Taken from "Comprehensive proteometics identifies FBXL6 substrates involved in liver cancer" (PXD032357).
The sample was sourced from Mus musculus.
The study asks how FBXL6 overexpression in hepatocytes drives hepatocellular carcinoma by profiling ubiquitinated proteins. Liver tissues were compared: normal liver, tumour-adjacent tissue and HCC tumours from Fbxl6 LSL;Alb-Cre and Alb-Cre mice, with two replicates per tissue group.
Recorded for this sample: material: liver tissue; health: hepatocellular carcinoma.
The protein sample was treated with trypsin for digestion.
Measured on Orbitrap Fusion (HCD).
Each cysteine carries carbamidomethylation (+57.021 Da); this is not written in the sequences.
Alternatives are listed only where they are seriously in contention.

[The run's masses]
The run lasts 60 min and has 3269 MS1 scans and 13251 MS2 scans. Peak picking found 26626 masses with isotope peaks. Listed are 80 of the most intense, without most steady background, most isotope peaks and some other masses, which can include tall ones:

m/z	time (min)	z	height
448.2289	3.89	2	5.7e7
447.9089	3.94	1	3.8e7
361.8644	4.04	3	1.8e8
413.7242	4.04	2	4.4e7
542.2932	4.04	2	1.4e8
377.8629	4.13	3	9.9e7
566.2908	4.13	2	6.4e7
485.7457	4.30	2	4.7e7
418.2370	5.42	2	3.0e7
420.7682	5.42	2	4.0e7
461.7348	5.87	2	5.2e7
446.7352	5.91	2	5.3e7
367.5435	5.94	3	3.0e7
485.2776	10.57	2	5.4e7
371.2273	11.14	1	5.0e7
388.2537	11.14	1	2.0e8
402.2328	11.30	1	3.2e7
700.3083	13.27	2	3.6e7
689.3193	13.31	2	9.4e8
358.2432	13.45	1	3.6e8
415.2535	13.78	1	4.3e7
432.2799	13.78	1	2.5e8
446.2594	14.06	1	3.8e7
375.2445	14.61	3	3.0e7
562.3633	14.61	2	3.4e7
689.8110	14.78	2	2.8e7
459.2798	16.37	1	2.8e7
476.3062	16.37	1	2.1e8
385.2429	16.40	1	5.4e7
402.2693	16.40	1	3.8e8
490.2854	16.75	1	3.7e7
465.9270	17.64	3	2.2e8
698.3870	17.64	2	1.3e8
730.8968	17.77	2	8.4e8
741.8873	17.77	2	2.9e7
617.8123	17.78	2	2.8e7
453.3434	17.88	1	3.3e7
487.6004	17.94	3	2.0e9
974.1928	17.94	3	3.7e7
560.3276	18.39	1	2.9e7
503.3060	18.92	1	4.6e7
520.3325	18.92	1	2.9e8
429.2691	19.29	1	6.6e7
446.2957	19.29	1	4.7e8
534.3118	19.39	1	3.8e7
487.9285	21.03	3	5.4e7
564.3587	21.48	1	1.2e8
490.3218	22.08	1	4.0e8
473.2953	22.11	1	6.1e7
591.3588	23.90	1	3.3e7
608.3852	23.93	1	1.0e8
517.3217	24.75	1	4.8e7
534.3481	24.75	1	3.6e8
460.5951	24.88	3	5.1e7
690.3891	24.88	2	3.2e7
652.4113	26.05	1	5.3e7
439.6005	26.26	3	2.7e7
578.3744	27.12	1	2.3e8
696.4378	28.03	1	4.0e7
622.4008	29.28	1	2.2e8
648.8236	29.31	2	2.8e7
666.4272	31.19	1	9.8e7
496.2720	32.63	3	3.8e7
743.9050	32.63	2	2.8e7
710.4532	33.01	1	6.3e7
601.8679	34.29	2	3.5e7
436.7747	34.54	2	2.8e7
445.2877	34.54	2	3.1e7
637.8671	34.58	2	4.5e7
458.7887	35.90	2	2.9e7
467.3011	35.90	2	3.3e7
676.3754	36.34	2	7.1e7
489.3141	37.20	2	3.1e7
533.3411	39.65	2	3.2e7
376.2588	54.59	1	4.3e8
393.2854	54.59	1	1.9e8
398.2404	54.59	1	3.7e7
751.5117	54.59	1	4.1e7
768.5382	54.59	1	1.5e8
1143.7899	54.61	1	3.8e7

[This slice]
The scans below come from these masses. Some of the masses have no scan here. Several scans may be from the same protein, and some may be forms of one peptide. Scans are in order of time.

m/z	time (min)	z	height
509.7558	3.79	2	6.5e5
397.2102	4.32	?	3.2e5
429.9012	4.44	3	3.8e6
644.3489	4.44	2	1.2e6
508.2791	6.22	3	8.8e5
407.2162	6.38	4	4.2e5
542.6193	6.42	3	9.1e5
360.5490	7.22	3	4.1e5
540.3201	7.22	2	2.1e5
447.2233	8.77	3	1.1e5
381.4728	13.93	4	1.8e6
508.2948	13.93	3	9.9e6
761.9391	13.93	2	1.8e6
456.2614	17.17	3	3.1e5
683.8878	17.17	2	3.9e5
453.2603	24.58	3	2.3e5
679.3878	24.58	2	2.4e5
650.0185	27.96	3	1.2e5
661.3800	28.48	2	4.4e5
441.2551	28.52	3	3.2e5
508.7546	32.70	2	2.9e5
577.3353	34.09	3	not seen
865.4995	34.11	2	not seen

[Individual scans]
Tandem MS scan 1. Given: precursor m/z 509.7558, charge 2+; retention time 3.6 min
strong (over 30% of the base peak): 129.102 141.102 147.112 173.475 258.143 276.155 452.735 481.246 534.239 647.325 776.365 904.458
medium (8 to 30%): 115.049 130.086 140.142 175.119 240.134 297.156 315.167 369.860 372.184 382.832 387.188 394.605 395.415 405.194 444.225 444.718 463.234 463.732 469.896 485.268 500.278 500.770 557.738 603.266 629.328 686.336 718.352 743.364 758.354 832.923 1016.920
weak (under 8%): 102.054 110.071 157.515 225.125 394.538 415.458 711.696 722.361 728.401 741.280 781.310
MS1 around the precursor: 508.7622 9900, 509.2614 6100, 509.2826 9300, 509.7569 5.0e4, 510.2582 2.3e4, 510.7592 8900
Sequence: K(+114.04)ELEEEK
Est. probability: 98%
Lower-ranked matches: nothing close
From: CD2-associated protein (Cd2ap, Q9JLQ0) (or a close relative)
Fragment matches:
102.054 → imm. E
129.102 → y1-H2O
130.086 → y1-NH3
147.112 → y1
258.143 → y2-H2O
276.155 → y2
372.184 → b2
387.188 → y3-H2O
405.194 → y3
485.268 → b3
534.239 → y4
647.325 → y5
743.364 → b5
758.354 → y6-H2O
776.365 → y6

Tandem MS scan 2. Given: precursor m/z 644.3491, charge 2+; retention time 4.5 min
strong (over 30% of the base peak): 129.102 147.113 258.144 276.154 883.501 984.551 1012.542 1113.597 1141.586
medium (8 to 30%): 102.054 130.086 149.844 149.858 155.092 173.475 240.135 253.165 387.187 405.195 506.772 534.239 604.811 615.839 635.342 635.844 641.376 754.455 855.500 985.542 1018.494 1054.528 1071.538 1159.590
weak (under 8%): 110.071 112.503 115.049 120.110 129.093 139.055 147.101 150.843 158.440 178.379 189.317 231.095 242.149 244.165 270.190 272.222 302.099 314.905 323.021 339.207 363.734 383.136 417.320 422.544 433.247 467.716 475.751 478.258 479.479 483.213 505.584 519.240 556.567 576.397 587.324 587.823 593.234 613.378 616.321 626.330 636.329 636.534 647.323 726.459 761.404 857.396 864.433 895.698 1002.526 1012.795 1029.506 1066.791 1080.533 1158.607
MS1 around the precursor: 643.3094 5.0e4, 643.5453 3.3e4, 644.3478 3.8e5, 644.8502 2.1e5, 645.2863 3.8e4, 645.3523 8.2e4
Against scan 1, the neutral mass is about 269.19 Da heavier. Shared peaks include that scan's y1, y2, y3, y4 and y5. Shifted by that mass: that scan's b2 to 641.376 (b4 here), b3 to 754.455 (b5 here), b5 to 1012.542 (b7 here).
Sequence: LRK(+114.04)ELEEEK
Est. probability: 99%
Lower-ranked matches: nothing close
From: CD2-associated protein (Cd2ap, Q9JLQ0)
Fragment matches:
102.054 → imm. E
129.102 → y1-H2O
130.086 → y1-NH3
147.113 → y1
253.165 → b2-NH3
258.144 → y2-H2O
270.190 → b2
276.154 → y2
387.187 → y3-H2O
405.195 → y3
433.247 → b6-H2O 2+
506.772 → b7 2+
534.239 → y4
613.378 → a4
635.342 → precursor-H2O 2+
635.844 → precursor-NH3 2+
641.376 → b4
647.323 → y5
726.459 → a5
754.455 → b5
855.500 → a6
883.501 → b6
984.551 → a7
1012.542 → b7
1018.494 → y7
1141.586 → b8

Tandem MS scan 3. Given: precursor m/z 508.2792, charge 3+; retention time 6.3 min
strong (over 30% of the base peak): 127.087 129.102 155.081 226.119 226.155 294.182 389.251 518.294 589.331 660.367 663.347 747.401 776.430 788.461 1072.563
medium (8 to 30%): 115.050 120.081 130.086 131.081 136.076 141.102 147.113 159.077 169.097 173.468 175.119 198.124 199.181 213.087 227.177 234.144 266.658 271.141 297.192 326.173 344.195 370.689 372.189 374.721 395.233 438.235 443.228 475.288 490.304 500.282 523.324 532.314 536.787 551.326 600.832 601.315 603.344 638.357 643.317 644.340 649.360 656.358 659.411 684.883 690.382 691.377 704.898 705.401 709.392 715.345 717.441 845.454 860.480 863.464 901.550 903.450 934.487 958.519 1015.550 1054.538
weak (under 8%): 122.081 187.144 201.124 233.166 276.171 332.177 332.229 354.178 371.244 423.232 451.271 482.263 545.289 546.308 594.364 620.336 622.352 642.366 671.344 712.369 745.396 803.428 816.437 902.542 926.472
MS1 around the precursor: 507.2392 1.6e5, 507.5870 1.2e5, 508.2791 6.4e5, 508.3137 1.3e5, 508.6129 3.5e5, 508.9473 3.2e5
Sequence: GPAPKPDLSAAEK(+114.04)K
Est. probability: 99%
Lower-ranked matches: nothing close
From: CD2-associated protein (Cd2ap, Q9JLQ0)
Fragment matches:
127.087 → a2
129.102 → y1-H2O
130.086 → y1-NH3
131.081 → SA-CO internal
141.102 → PA-CO internal
147.113 → y1
155.081 → b2
159.077 → SA internal
169.097 → PA internal
198.124 → a3
201.124 → LS internal
213.087 → PD internal
226.119 → b3
226.155 → PK internal
297.192 → APK internal
326.173 → PDL internal
332.177 → b7 2+
344.195 → EK(+114.04)-CO internal
354.178 → EK(+114.04)-H2O internal
371.244 → y2-H2O
372.189 → EK(+114.04) internal
389.251 → y2
423.232 → b9-H2O 2+
438.235 → PKPD internal
443.228 → AEK(+114.04) internal
451.271 → b5
500.282 → y3-H2O
518.294 → y3
536.787 → y9 2+
589.331 → y4
600.832 → y10 2+
649.360 → y11 2+
660.367 → y5
663.347 → b7
684.883 → y12 2+
747.401 → y6
776.430 → b8
845.454 → b9-H2O
860.480 → y7
863.464 → b9
1072.563 → y9

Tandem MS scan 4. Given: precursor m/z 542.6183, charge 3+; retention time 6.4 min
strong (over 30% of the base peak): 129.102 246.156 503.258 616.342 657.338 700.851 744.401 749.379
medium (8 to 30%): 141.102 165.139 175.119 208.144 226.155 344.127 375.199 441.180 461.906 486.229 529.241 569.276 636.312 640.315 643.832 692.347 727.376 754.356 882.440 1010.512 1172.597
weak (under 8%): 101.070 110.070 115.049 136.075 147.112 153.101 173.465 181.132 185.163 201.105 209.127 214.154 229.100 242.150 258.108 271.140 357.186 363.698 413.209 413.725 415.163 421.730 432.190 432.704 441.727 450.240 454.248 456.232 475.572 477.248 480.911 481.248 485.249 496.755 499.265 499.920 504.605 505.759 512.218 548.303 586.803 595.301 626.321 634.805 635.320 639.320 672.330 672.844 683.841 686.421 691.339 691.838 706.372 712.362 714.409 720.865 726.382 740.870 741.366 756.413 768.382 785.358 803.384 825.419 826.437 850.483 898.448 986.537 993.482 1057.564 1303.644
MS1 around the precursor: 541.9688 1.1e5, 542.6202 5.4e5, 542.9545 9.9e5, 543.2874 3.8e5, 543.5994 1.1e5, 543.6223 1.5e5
Sequence: KPPMDAK(+114.04)QIQEAR
Est. probability: 99%
Lower-ranked matches: nothing close
From: Glutathione S-transferase A1 (Gsta1, P13745)
Fragment matches:
101.070 → imm. Q
153.101 → b3-H2O 2+
175.119 → y1
201.105 → PM-CO internal
208.144 → b2-H2O
209.127 → b2-NH3
214.154 → QI-CO internal
226.155 → b2
229.100 → PM internal
242.150 → QI internal
246.156 → y2
258.108 → QE internal
344.127 → PMD internal
357.186 → y3-H2O
363.698 → y6-H2O 2+
375.199 → y3
415.163 → PMDA internal
441.180 → PPMD internal
441.727 → b7 2+
454.248 → b4
485.249 → y4-H2O
486.229 → y4-NH3
496.755 → b8-H2O 2+
499.920 → y12 3+
503.258 → y4
505.759 → b8 2+
512.218 → PPMDA internal
569.276 → b5
586.803 → y9 2+
616.342 → y5
626.321 → b10 2+
640.315 → b6
691.838 → y11-H2O 2+
700.851 → y11 2+
727.376 → y6-NH3
740.870 → y12-NH3 2+
741.366 → y12-NH3 2+ isotope
744.401 → y6
749.379 → y12 2+
754.356 → PPMDAK(+114.04) internal
785.358 → PMDAK(+114.04)Q internal
882.440 → b7
986.537 → y7
993.482 → b8-NH3
1010.512 → b8
1057.564 → y8
1172.597 → y9
1303.644 → y10

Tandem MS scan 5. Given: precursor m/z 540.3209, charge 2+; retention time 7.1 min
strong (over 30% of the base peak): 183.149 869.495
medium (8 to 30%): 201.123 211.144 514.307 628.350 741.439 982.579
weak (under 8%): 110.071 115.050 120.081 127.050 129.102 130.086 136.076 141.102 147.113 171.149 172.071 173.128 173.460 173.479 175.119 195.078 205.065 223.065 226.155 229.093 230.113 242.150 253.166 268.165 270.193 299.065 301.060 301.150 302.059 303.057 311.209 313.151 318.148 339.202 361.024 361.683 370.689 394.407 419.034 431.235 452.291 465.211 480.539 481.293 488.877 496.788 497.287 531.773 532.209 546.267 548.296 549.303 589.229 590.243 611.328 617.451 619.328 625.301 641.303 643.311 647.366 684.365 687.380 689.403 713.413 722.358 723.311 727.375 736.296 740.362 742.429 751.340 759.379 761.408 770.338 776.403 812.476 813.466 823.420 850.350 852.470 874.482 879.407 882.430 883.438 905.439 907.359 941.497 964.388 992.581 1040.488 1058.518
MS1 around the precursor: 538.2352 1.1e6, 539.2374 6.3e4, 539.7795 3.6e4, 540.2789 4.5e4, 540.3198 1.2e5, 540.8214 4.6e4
Sequence: PIGALNPK(+114.04)R
Est. probability: 99%
Lower-ranked matches: nothing close
From: Neurobeachin (Nbea, Q9EPN1) (or a close relative)
Fragment matches:
175.119 → y1
183.149 → a2
211.144 → b2
242.150 → IGA internal
268.165 → b3
311.209 → a4
339.202 → b4
452.291 → b5
497.287 → y3-NH3
514.307 → y3
549.303 → b6-NH3
611.328 → y4-NH3
628.350 → y4
741.439 → y5
812.476 → y6
852.470 → y7-NH3
869.495 → y7
982.579 → y8

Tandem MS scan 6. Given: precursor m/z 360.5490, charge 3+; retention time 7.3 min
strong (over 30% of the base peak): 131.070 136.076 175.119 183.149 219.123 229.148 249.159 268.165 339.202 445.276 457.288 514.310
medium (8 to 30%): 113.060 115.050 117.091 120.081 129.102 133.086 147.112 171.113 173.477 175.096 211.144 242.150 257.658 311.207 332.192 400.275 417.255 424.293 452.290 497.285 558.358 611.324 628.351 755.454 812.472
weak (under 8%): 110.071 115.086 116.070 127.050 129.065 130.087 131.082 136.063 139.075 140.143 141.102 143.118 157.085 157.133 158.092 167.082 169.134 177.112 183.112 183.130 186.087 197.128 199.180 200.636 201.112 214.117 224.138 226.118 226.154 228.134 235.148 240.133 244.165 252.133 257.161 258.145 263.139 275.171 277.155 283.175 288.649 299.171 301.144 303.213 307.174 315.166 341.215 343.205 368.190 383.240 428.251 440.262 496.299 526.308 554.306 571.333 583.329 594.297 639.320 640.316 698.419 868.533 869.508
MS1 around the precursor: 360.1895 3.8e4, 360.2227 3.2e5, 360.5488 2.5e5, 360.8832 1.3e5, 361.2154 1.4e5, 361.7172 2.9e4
The same neutral mass as scan 5, at another charge and at about the same time. Shared peaks include that scan's b2, b3, b4, b5, y1, y3, y4 and y6.
Sequence: PIGALNPK(+114.04)R
Est. probability: 99%
Lower-ranked matches: nothing close
From: Neurobeachin (Nbea, Q9EPN1) (or a close relative)
Fragment matches:
158.092 → y1-NH3
175.119 → y1
183.149 → a2
211.144 → b2
242.150 → IGA internal
257.658 → y3 2+
268.165 → b3
299.171 → ALN internal
311.207 → a4
339.202 → b4
417.255 → y2
424.293 → a5
452.290 → b5
496.299 → y3-H2O
497.285 → y3-NH3
514.310 → y3
611.324 → y4-NH3
628.351 → y4
812.472 → y6

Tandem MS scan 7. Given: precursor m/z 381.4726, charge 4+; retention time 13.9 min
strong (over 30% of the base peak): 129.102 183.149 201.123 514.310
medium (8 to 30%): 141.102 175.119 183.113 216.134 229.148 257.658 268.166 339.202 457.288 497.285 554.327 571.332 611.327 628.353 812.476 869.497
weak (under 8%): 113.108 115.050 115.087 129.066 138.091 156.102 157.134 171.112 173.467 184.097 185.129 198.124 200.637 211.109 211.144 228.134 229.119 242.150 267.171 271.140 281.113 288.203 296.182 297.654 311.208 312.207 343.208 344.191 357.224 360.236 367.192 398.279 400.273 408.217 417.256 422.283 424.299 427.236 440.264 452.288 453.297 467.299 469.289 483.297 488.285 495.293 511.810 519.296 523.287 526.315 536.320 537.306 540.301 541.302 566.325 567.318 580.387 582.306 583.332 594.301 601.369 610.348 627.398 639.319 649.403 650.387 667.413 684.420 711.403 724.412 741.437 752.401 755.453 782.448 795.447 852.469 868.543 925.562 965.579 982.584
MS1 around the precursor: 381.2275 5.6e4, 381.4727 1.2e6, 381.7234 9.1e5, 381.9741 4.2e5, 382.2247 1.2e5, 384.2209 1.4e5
Against scan 5, this peptide measures about 443.23 Da heavier. Recurring here: that scan's y1, y3, y4, y5, y6, y7 and y8. Moved by the same mass: scan 5's b3 to 711.403 (b7 here), b4 to 782.448 (b8 here).
Sequence: DLSKPIGALNPK(+114.04)R
Est. probability: 99%
Lower-ranked matches: nothing close
From: Neurobeachin (Nbea, Q9EPN1) (or a close relative)
Fragment matches:
129.066 → GA internal
157.134 → AL-CO internal
171.112 → IG internal
175.119 → y1
183.149 → PI-CO internal
185.129 → AL internal
198.124 → SK-H2O internal
201.123 → a2
211.109 → b2-H2O
211.144 → PI internal
216.134 → SK internal
228.134 → LN internal
229.119 → b2
242.150 → IGA internal
257.658 → y3 2+
268.166 → PIG internal
339.202 → PIGA internal
417.256 → y2
452.288 → PIGAL internal
497.285 → y3-NH3
514.310 → y3
523.287 → b5-H2O
541.302 → b5
611.327 → y4-NH3
628.353 → y4
711.403 → b7
724.412 → y5-NH3
741.437 → y5
782.448 → b8
795.447 → y6-NH3
812.476 → y6
852.469 → y7-NH3
869.497 → y7
982.584 → y8

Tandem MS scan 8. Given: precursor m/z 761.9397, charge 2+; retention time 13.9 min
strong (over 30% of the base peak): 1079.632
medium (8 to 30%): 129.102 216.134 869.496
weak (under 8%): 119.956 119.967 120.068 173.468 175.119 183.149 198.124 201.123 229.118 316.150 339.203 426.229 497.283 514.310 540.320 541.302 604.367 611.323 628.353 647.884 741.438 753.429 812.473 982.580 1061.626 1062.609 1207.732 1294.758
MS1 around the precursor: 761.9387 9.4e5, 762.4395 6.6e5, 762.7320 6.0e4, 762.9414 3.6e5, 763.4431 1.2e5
The same neutral mass as scan 7, in a different charge state and at about the same time. Shared peaks include scan 7's b5, y1, y3, y4, y5, y6, y7 and y8.
Sequence: DLSKPIGALNPK(+114.04)R
Est. probability: 99%
Lower-ranked matches: nothing close
From: Neurobeachin (Nbea, Q9EPN1) (or a close relative)
Fragment matches:
175.119 → y1
198.124 → SK-H2O internal
201.123 → a2
216.134 → SK internal
229.118 → b2
316.150 → b3
339.203 → PIGA internal
497.283 → y3-NH3
514.310 → y3
540.320 → y9 2+
541.302 → b5
604.367 → y10 2+
611.323 → y4-NH3
628.353 → y4
647.884 → y11 2+
741.438 → y5
753.429 → precursor-NH3 2+
812.473 → y6
869.496 → y7
982.580 → y8
1062.609 → y9-NH3
1079.632 → y9
1207.732 → y10
1294.758 → y11

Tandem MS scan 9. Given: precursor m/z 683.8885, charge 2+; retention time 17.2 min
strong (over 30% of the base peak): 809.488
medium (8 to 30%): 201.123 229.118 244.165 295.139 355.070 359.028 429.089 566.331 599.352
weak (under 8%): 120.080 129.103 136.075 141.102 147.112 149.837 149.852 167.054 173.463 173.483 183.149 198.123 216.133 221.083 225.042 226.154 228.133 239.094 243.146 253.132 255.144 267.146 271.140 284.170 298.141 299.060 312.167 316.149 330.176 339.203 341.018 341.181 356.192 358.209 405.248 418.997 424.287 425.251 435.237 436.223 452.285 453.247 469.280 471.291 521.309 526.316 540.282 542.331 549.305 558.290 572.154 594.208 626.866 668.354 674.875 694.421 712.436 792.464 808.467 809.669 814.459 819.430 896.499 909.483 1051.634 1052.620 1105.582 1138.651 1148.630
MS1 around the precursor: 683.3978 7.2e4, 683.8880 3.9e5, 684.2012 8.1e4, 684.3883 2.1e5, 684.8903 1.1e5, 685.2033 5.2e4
Relative to scan 8, the neutral mass is about 156.10 Da lighter. The peaks in common include that scan's b2 and b3. Moved by the same mass, divided by the ion's charge: that scan's y3 to 358.209, y10 to 1051.634 (y9 here), y10 2+ to 526.316 (y9 2+ here), y11 to 1138.651 (y10 here).
Sequence: DLSK(+114.04)PIGALNPK
Est. probability: 99%
Lower-ranked matches: nothing close
From: Neurobeachin (Nbea, Q9EPN1) (or a close relative)
Fragment matches:
129.103 → y1-H2O
147.112 → y1
201.123 → a2
226.154 → y2-H2O
228.133 → LN internal
229.118 → b2
244.165 → y2
298.141 → b3-H2O
312.167 → SK(+114.04)-H2O internal
316.149 → b3
330.176 → SK(+114.04) internal
339.203 → PIGA internal
341.181 → y3-NH3
356.192 → GALN internal
358.209 → y3
405.248 → y8 2+
452.285 → PIGAL internal
471.291 → y4
526.316 → y9 2+
540.282 → b4-H2O
542.331 → y5
558.290 → b4
566.331 → PIGALN internal
599.352 → y6
674.875 → precursor-H2O 2+
712.436 → y7
792.464 → y8-NH3
809.488 → y8
1051.634 → y9
1138.651 → y10

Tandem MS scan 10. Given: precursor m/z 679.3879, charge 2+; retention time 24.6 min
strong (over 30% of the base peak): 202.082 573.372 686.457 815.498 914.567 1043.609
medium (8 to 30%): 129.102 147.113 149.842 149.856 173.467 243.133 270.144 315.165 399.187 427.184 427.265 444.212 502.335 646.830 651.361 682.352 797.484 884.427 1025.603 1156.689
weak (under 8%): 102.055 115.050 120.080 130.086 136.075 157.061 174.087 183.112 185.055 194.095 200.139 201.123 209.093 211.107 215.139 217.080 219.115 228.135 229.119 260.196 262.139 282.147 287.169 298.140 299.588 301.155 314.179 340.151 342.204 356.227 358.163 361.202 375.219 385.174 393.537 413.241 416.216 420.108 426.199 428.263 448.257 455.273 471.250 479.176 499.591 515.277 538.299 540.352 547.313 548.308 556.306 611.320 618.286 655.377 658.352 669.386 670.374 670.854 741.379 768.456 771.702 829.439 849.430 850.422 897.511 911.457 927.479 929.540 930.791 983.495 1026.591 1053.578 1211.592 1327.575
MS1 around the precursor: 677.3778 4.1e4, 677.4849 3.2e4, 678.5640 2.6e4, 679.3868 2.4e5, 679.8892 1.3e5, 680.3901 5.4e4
Sequence: SNLEVEIAK(+114.04)LK
Est. probability: 99%
Lower-ranked matches: nothing close
From: CD2-associated protein (Cd2ap, Q9JLQ0)
Fragment matches:
102.055 → imm. E
129.102 → y1-H2O
130.086 → y1-NH3
147.113 → y1
174.087 → a2
185.055 → b2-NH3
200.139 → NL-CO internal
201.123 → EV-CO internal
202.082 → b2
211.107 → EV-H2O internal
215.139 → LE-CO internal
228.135 → NL internal
229.119 → EV internal
243.133 → LE internal
260.196 → y2
287.169 → a3
298.140 → b3-NH3
314.179 → AK(+114.04) internal
315.165 → b3
340.151 → EVE-H2O internal
342.204 → LEV internal
356.227 → K(+114.04)L internal
358.163 → EVE internal
413.241 → VEIA internal
416.216 → a4
426.199 → b4-H2O
427.184 → b4-NH3
427.265 → IAK(+114.04) internal
444.212 → b4
502.335 → y3
540.352 → IAK(+114.04)L internal
556.306 → EIAK(+114.04) internal
573.372 → y4
686.457 → y5
797.484 → y6-H2O
815.498 → y6
914.567 → y7
1025.603 → y8-H2O
1026.591 → y8-NH3
1043.609 → y8
1156.689 → y9

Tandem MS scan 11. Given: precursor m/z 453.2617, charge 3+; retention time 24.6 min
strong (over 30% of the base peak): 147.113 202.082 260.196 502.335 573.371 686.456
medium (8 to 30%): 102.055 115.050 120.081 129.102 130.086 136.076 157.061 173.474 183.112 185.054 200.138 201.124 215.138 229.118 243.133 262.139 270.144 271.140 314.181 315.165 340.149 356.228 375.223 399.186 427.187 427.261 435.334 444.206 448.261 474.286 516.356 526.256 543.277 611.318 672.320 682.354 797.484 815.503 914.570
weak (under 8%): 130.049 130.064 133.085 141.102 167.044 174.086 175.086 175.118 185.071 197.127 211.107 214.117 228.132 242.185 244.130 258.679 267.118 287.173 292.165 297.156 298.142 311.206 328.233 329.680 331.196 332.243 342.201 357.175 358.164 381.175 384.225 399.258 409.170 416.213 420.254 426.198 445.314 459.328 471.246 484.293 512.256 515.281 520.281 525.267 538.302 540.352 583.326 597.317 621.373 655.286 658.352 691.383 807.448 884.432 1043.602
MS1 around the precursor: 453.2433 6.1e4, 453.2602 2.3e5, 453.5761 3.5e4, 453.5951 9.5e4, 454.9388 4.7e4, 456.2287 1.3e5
Same neutral mass as scan 10, in a different charge state and at about the same time. The peaks in common include scan 10's y1, y2, y3, y4, y5, y6, y7 and y8.
Sequence: SNLEVEIAK(+114.04)LK
Est. probability: 99%
Lower-ranked matches: nothing close
From: CD2-associated protein (Cd2ap, Q9JLQ0)
Fragment matches:
102.055 → imm. E
129.102 → y1-H2O
130.086 → y1-NH3
147.113 → y1
174.086 → a2
185.054 → b2-NH3
200.138 → NL-CO internal
201.124 → EV-CO internal
202.082 → b2
211.107 → EV-H2O internal
215.138 → LE-CO internal
228.132 → NL internal
229.118 → EV internal
242.185 → y2-H2O
243.133 → LE internal
260.196 → y2
287.173 → a3
297.156 → b3-H2O
298.142 → b3-NH3
314.181 → AK(+114.04) internal
315.165 → b3
328.233 → K(+114.04)L-CO internal
342.201 → LEV internal
356.228 → K(+114.04)L internal
357.175 → NLE internal
416.213 → a4
426.198 → b4-H2O
427.187 → b4-NH3
444.206 → b4
471.246 → LEVE internal
502.335 → y3
515.281 → a5
525.267 → b5-H2O
526.256 → b5-NH3
540.352 → IAK(+114.04)L internal
543.277 → b5
573.371 → y4
672.320 → b6
686.456 → y5
797.484 → y6-H2O
815.503 → y6
914.570 → y7
1043.602 → y8

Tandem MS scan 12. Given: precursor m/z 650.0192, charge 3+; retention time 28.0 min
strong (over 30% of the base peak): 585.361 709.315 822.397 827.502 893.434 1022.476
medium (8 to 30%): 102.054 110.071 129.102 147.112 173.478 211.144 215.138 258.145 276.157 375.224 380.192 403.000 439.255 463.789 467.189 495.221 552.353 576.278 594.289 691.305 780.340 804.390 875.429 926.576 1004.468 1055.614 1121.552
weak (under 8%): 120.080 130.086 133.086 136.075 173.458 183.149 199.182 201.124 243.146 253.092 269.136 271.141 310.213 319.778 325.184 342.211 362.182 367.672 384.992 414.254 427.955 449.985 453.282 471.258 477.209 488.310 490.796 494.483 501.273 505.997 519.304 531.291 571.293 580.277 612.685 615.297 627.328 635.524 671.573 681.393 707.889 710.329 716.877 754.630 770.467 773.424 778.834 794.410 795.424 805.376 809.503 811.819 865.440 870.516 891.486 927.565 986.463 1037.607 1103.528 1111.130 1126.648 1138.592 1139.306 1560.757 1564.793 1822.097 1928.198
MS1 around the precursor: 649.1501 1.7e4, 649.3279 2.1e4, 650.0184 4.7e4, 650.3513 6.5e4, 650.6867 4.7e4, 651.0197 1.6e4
Sequence: ELHDVDLAEVK(+114.04)PLVEK
Est. probability: 99%
Lower-ranked matches: nothing close
From: Protein NDRG1 (Ndrg1, Q62433)
Fragment matches:
102.054 → a1
110.071 → imm. H
129.102 → y1-H2O
130.086 → y1-NH3
147.112 → y1
183.149 → PL-CO internal
211.144 → PL internal
215.138 → a2
253.092 → HD internal
258.145 → y2-H2O
276.157 → y2
310.213 → PLV internal
362.182 → b3-H2O
375.224 → y3
380.192 → b3
414.254 → y6 2+
439.255 → PLVE internal
453.282 → K(+114.04)PL internal
463.789 → y7 2+
467.189 → HDVD internal
471.258 → EVK(+114.04) internal
477.209 → b4-H2O
488.310 → y4
495.221 → b4
519.304 → y8-H2O 2+
552.353 → VK(+114.04)PL internal
576.278 → b5-H2O
585.361 → y5
594.289 → b5
691.305 → b6-H2O
709.315 → b6
794.410 → a7
804.390 → b7-H2O
822.397 → b7
827.502 → y6
865.440 → a8
875.429 → b8-H2O
893.434 → b8
926.576 → y7
1004.468 → b9-H2O
1022.476 → b9
1037.607 → y8-H2O
1055.614 → y8
1103.528 → b10-H2O
1121.552 → b10
1126.648 → y9

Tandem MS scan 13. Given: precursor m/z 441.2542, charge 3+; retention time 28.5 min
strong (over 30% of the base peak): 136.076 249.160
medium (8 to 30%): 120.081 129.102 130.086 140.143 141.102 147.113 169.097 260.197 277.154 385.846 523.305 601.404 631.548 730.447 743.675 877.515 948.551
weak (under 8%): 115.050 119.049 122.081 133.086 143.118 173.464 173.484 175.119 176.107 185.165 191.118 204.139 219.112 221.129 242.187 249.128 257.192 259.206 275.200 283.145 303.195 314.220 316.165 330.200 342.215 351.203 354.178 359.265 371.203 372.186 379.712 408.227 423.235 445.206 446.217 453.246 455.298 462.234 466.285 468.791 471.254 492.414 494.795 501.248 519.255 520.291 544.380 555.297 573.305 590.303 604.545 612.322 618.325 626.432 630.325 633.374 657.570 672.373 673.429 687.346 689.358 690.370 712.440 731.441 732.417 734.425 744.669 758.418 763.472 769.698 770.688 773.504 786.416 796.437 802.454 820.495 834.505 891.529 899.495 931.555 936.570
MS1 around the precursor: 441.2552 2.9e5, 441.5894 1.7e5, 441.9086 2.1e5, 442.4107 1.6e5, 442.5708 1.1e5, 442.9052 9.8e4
Sequence: YLPAFEK(+114.04)VLK
Est. probability: 99%
Lower-ranked matches: nothing close
From: Glutathione S-transferase A1 (Gsta1, P13745) (or a close relative)
Fragment matches:
120.081 → imm. F
129.102 → y1-H2O
130.086 → y1-NH3
136.076 → imm. Y
141.102 → PA-CO internal
147.113 → y1
169.097 → PA internal
191.118 → AF-CO internal
219.112 → AF internal
242.187 → y2-H2O
249.160 → a2
260.197 → y2
277.154 → b2
314.220 → K(+114.04)V-CO internal
316.165 → PAF internal
342.215 → K(+114.04)V internal
354.178 → EK(+114.04)-H2O internal
359.265 → y3
372.186 → EK(+114.04) internal
445.206 → PAFE internal
453.246 → EK(+114.04)V-H2O internal
455.298 → K(+114.04)VL internal
471.254 → EK(+114.04)V internal
501.248 → FEK(+114.04)-H2O internal
519.255 → FEK(+114.04) internal
523.305 → y8 2+
601.404 → y4
618.325 → FEK(+114.04)V internal
687.346 → PAFEK(+114.04) internal
712.440 → y5-H2O
730.447 → y5
786.416 → PAFEK(+114.04)V internal
877.515 → y6
948.551 → y7

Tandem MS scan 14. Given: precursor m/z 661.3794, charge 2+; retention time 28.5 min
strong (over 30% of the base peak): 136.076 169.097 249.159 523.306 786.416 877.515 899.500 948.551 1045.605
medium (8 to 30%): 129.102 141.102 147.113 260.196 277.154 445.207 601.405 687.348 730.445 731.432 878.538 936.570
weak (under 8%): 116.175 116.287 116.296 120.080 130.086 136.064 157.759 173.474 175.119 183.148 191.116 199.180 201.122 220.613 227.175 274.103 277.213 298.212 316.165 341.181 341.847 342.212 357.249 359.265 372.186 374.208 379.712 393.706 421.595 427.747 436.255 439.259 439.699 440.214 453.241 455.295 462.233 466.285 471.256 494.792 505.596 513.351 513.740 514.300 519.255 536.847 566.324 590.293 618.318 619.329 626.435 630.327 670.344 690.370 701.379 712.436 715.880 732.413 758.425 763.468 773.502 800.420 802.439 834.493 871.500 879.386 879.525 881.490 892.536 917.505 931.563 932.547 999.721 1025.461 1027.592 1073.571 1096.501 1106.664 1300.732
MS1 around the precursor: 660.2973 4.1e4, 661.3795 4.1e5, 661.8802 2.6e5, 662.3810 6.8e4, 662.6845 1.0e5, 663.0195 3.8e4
Same neutral mass as scan 13, in a different charge state and at about the same time. Shared peaks include scan 13's y1, y2, y3, y4, y5, y6, y7 and y8 2+.
Sequence: YLPAFEK(+114.04)VLK
Est. probability: 99%
Lower-ranked matches: nothing close
From: Glutathione S-transferase A1 (Gsta1, P13745) (or a close relative)
Fragment matches:
120.080 → imm. F
129.102 → y1-H2O
130.086 → y1-NH3
136.076 → imm. Y
141.102 → PA-CO internal
147.113 → y1
169.097 → PA internal
249.159 → a2
260.196 → y2
277.154 → b2
316.165 → PAF internal
342.212 → K(+114.04)V internal
359.265 → y3
372.186 → EK(+114.04) internal
374.208 → b3
439.259 → y6 2+
445.207 → PAFE internal
455.295 → K(+114.04)VL internal
471.256 → EK(+114.04)V internal
514.300 → y8-H2O 2+
519.255 → FEK(+114.04) internal
523.306 → y8 2+
590.293 → AFEK(+114.04) internal
601.405 → y4
687.348 → PAFEK(+114.04) internal
712.436 → y5-H2O
730.445 → y5
786.416 → PAFEK(+114.04)V internal
877.515 → y6
948.551 → y7
1027.592 → y8-H2O
1045.605 → y8

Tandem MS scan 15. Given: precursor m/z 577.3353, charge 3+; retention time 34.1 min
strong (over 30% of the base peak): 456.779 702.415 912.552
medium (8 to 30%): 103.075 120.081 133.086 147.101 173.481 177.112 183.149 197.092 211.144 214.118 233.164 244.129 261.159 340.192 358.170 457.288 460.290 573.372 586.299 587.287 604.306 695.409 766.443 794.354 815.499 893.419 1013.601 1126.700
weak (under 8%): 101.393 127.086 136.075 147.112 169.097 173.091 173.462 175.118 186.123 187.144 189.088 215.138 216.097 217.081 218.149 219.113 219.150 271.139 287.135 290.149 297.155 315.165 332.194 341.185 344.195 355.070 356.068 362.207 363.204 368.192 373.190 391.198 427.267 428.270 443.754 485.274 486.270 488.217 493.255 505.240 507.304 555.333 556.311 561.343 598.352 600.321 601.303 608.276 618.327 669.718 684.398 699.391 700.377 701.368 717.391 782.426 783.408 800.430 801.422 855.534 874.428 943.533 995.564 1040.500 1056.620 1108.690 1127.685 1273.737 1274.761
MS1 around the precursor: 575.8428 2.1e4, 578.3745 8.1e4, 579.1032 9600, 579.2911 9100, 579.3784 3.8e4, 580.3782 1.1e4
Sequence: VNTAAFLTPLELK(+114.04)AK
Est. probability: 80%
Lower-ranked matches: VNTAAFLTPLELKAK(+114.04) - 20%
The doubt is over which residue is modified.
From: CD2-associated protein (Cd2ap, Q9JLQ0)
Fragment matches (best match):
120.081 → imm. F
147.112 → y1
173.091 → TA internal
183.149 → PL-CO internal
186.123 → a2
187.144 → LT-CO internal
197.092 → b2-NH3
211.144 → PL internal
214.118 → b2
215.138 → LT internal
216.097 → NT internal
218.149 → y2
219.113 → AF internal
233.164 → FL-CO internal
244.129 → TAA internal
261.159 → FL internal
287.135 → NTA internal
290.149 → AAF internal
297.155 → b3-H2O
315.165 → b3
332.194 → AFL internal
344.195 → FLT-H2O internal
358.170 → NTAA internal
362.207 → FLT internal
368.192 → b4-H2O
391.198 → TAAF internal
427.267 → LK(+114.04)A internal
456.779 → y7 2+
460.290 → y3
485.274 → ELK(+114.04) internal
507.304 → y8 2+
555.333 → y9-NH3 2+
556.311 → ELK(+114.04)A internal
573.372 → y4
586.299 → b6-H2O
587.287 → b6-NH3
598.352 → LELK(+114.04) internal
604.306 → b6
684.398 → y5-H2O
695.409 → PLELK(+114.04) internal
699.391 → b7-H2O
702.415 → y5
717.391 → b7
766.443 → PLELK(+114.04)A internal
800.430 → b8-H2O
801.422 → b8-NH3
815.499 → y6
912.552 → y7
1013.601 → y8
1273.737 → y10

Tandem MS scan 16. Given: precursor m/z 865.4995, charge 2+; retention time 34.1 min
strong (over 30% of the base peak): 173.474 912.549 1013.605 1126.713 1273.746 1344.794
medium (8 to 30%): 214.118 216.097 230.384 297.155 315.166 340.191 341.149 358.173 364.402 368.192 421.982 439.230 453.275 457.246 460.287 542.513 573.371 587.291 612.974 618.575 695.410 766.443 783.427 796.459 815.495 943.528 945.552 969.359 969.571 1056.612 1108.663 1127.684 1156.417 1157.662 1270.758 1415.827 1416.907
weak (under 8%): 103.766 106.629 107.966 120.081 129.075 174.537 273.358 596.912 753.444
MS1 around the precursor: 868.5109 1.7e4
Sequence: VNTAAFLTPLELK(+114.04)AK
Est. probability: 85%
Lower-ranked matches: VNTAAFLTPLELKAK(+114.04) - 15%
The doubt is over which residue is modified.
From: CD2-associated protein (Cd2ap, Q9JLQ0)
Fragment matches (best match):
120.081 → imm. F
214.118 → b2
216.097 → NT internal
297.155 → b3-H2O
315.166 → b3
358.173 → NTAA internal
368.192 → b4-H2O
439.230 → b5-H2O
460.287 → y3
573.371 → y4
695.410 → PLELK(+114.04) internal
766.443 → PLELK(+114.04)A internal
815.495 → y6
912.549 → y7
1013.605 → y8
1108.663 → y9-H2O
1273.746 → y10
1344.794 → y11
1415.827 → y12

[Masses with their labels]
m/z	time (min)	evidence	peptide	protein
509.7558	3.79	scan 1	K(+114.04)ELEEEK	Cd2ap (or a close relative)
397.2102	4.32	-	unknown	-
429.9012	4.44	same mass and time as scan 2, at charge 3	LRK(+114.04)ELEEEK	Cd2ap
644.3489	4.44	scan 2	LRK(+114.04)ELEEEK	Cd2ap
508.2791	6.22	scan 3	GPAPKPDLSAAEK(+114.04)K	Cd2ap
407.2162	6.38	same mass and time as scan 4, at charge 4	KPPMDAK(+114.04)QIQEAR	Gsta1
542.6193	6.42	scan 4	KPPMDAK(+114.04)QIQEAR	Gsta1
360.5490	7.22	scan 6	PIGALNPK(+114.04)R	Nbea (or a close relative)
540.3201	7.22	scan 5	PIGALNPK(+114.04)R	Nbea (or a close relative)
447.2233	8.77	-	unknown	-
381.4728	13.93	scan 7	DLSKPIGALNPK(+114.04)R	Nbea (or a close relative)
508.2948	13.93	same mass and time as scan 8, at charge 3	DLSKPIGALNPK(+114.04)R	Nbea (or a close relative)
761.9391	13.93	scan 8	DLSKPIGALNPK(+114.04)R	Nbea (or a close relative)
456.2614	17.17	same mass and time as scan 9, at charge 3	DLSK(+114.04)PIGALNPK	Nbea (or a close relative)
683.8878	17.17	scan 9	DLSK(+114.04)PIGALNPK	Nbea (or a close relative)
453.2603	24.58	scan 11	SNLEVEIAK(+114.04)LK	Cd2ap
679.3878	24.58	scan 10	SNLEVEIAK(+114.04)LK	Cd2ap
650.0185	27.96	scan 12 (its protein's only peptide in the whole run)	ELHDVDLAEVK(+114.04)PLVEK	Ndrg1 (rests on one peptide)
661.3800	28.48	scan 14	YLPAFEK(+114.04)VLK	Gsta1 (or a close relative)
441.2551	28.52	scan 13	YLPAFEK(+114.04)VLK	Gsta1 (or a close relative)
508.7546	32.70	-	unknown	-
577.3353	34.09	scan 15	VNTAAFLTPLELK(+114.04)AK (site uncertain)	Cd2ap
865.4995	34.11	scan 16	VNTAAFLTPLELK(+114.04)AK (site uncertain)	Cd2ap

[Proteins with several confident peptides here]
- Scans 1, 2, 3, 10, 11, 15 and 16: 5 peptides of CD2-associated protein (Cd2ap, Q9JLQ0). These scans cover residues 347-360, 556-570, 609-617 and 621-631 of its 637 residues. 1 of the peptides could also come from a close relative.
- Scans 4, 13 and 14: 2 peptides of Glutathione S-transferase A1 (Gsta1, P13745). These scans cover residues 132-141 and 205-217 of its 223 residues. 1 of the peptides could also come from a close relative.
- Scans 5, 6, 7, 8 and 9: 3 peptides of Neurobeachin (Nbea, Q9EPN1). These scans cover residues 2332-2344 of its 2936 residues. Each could also come from a close relative.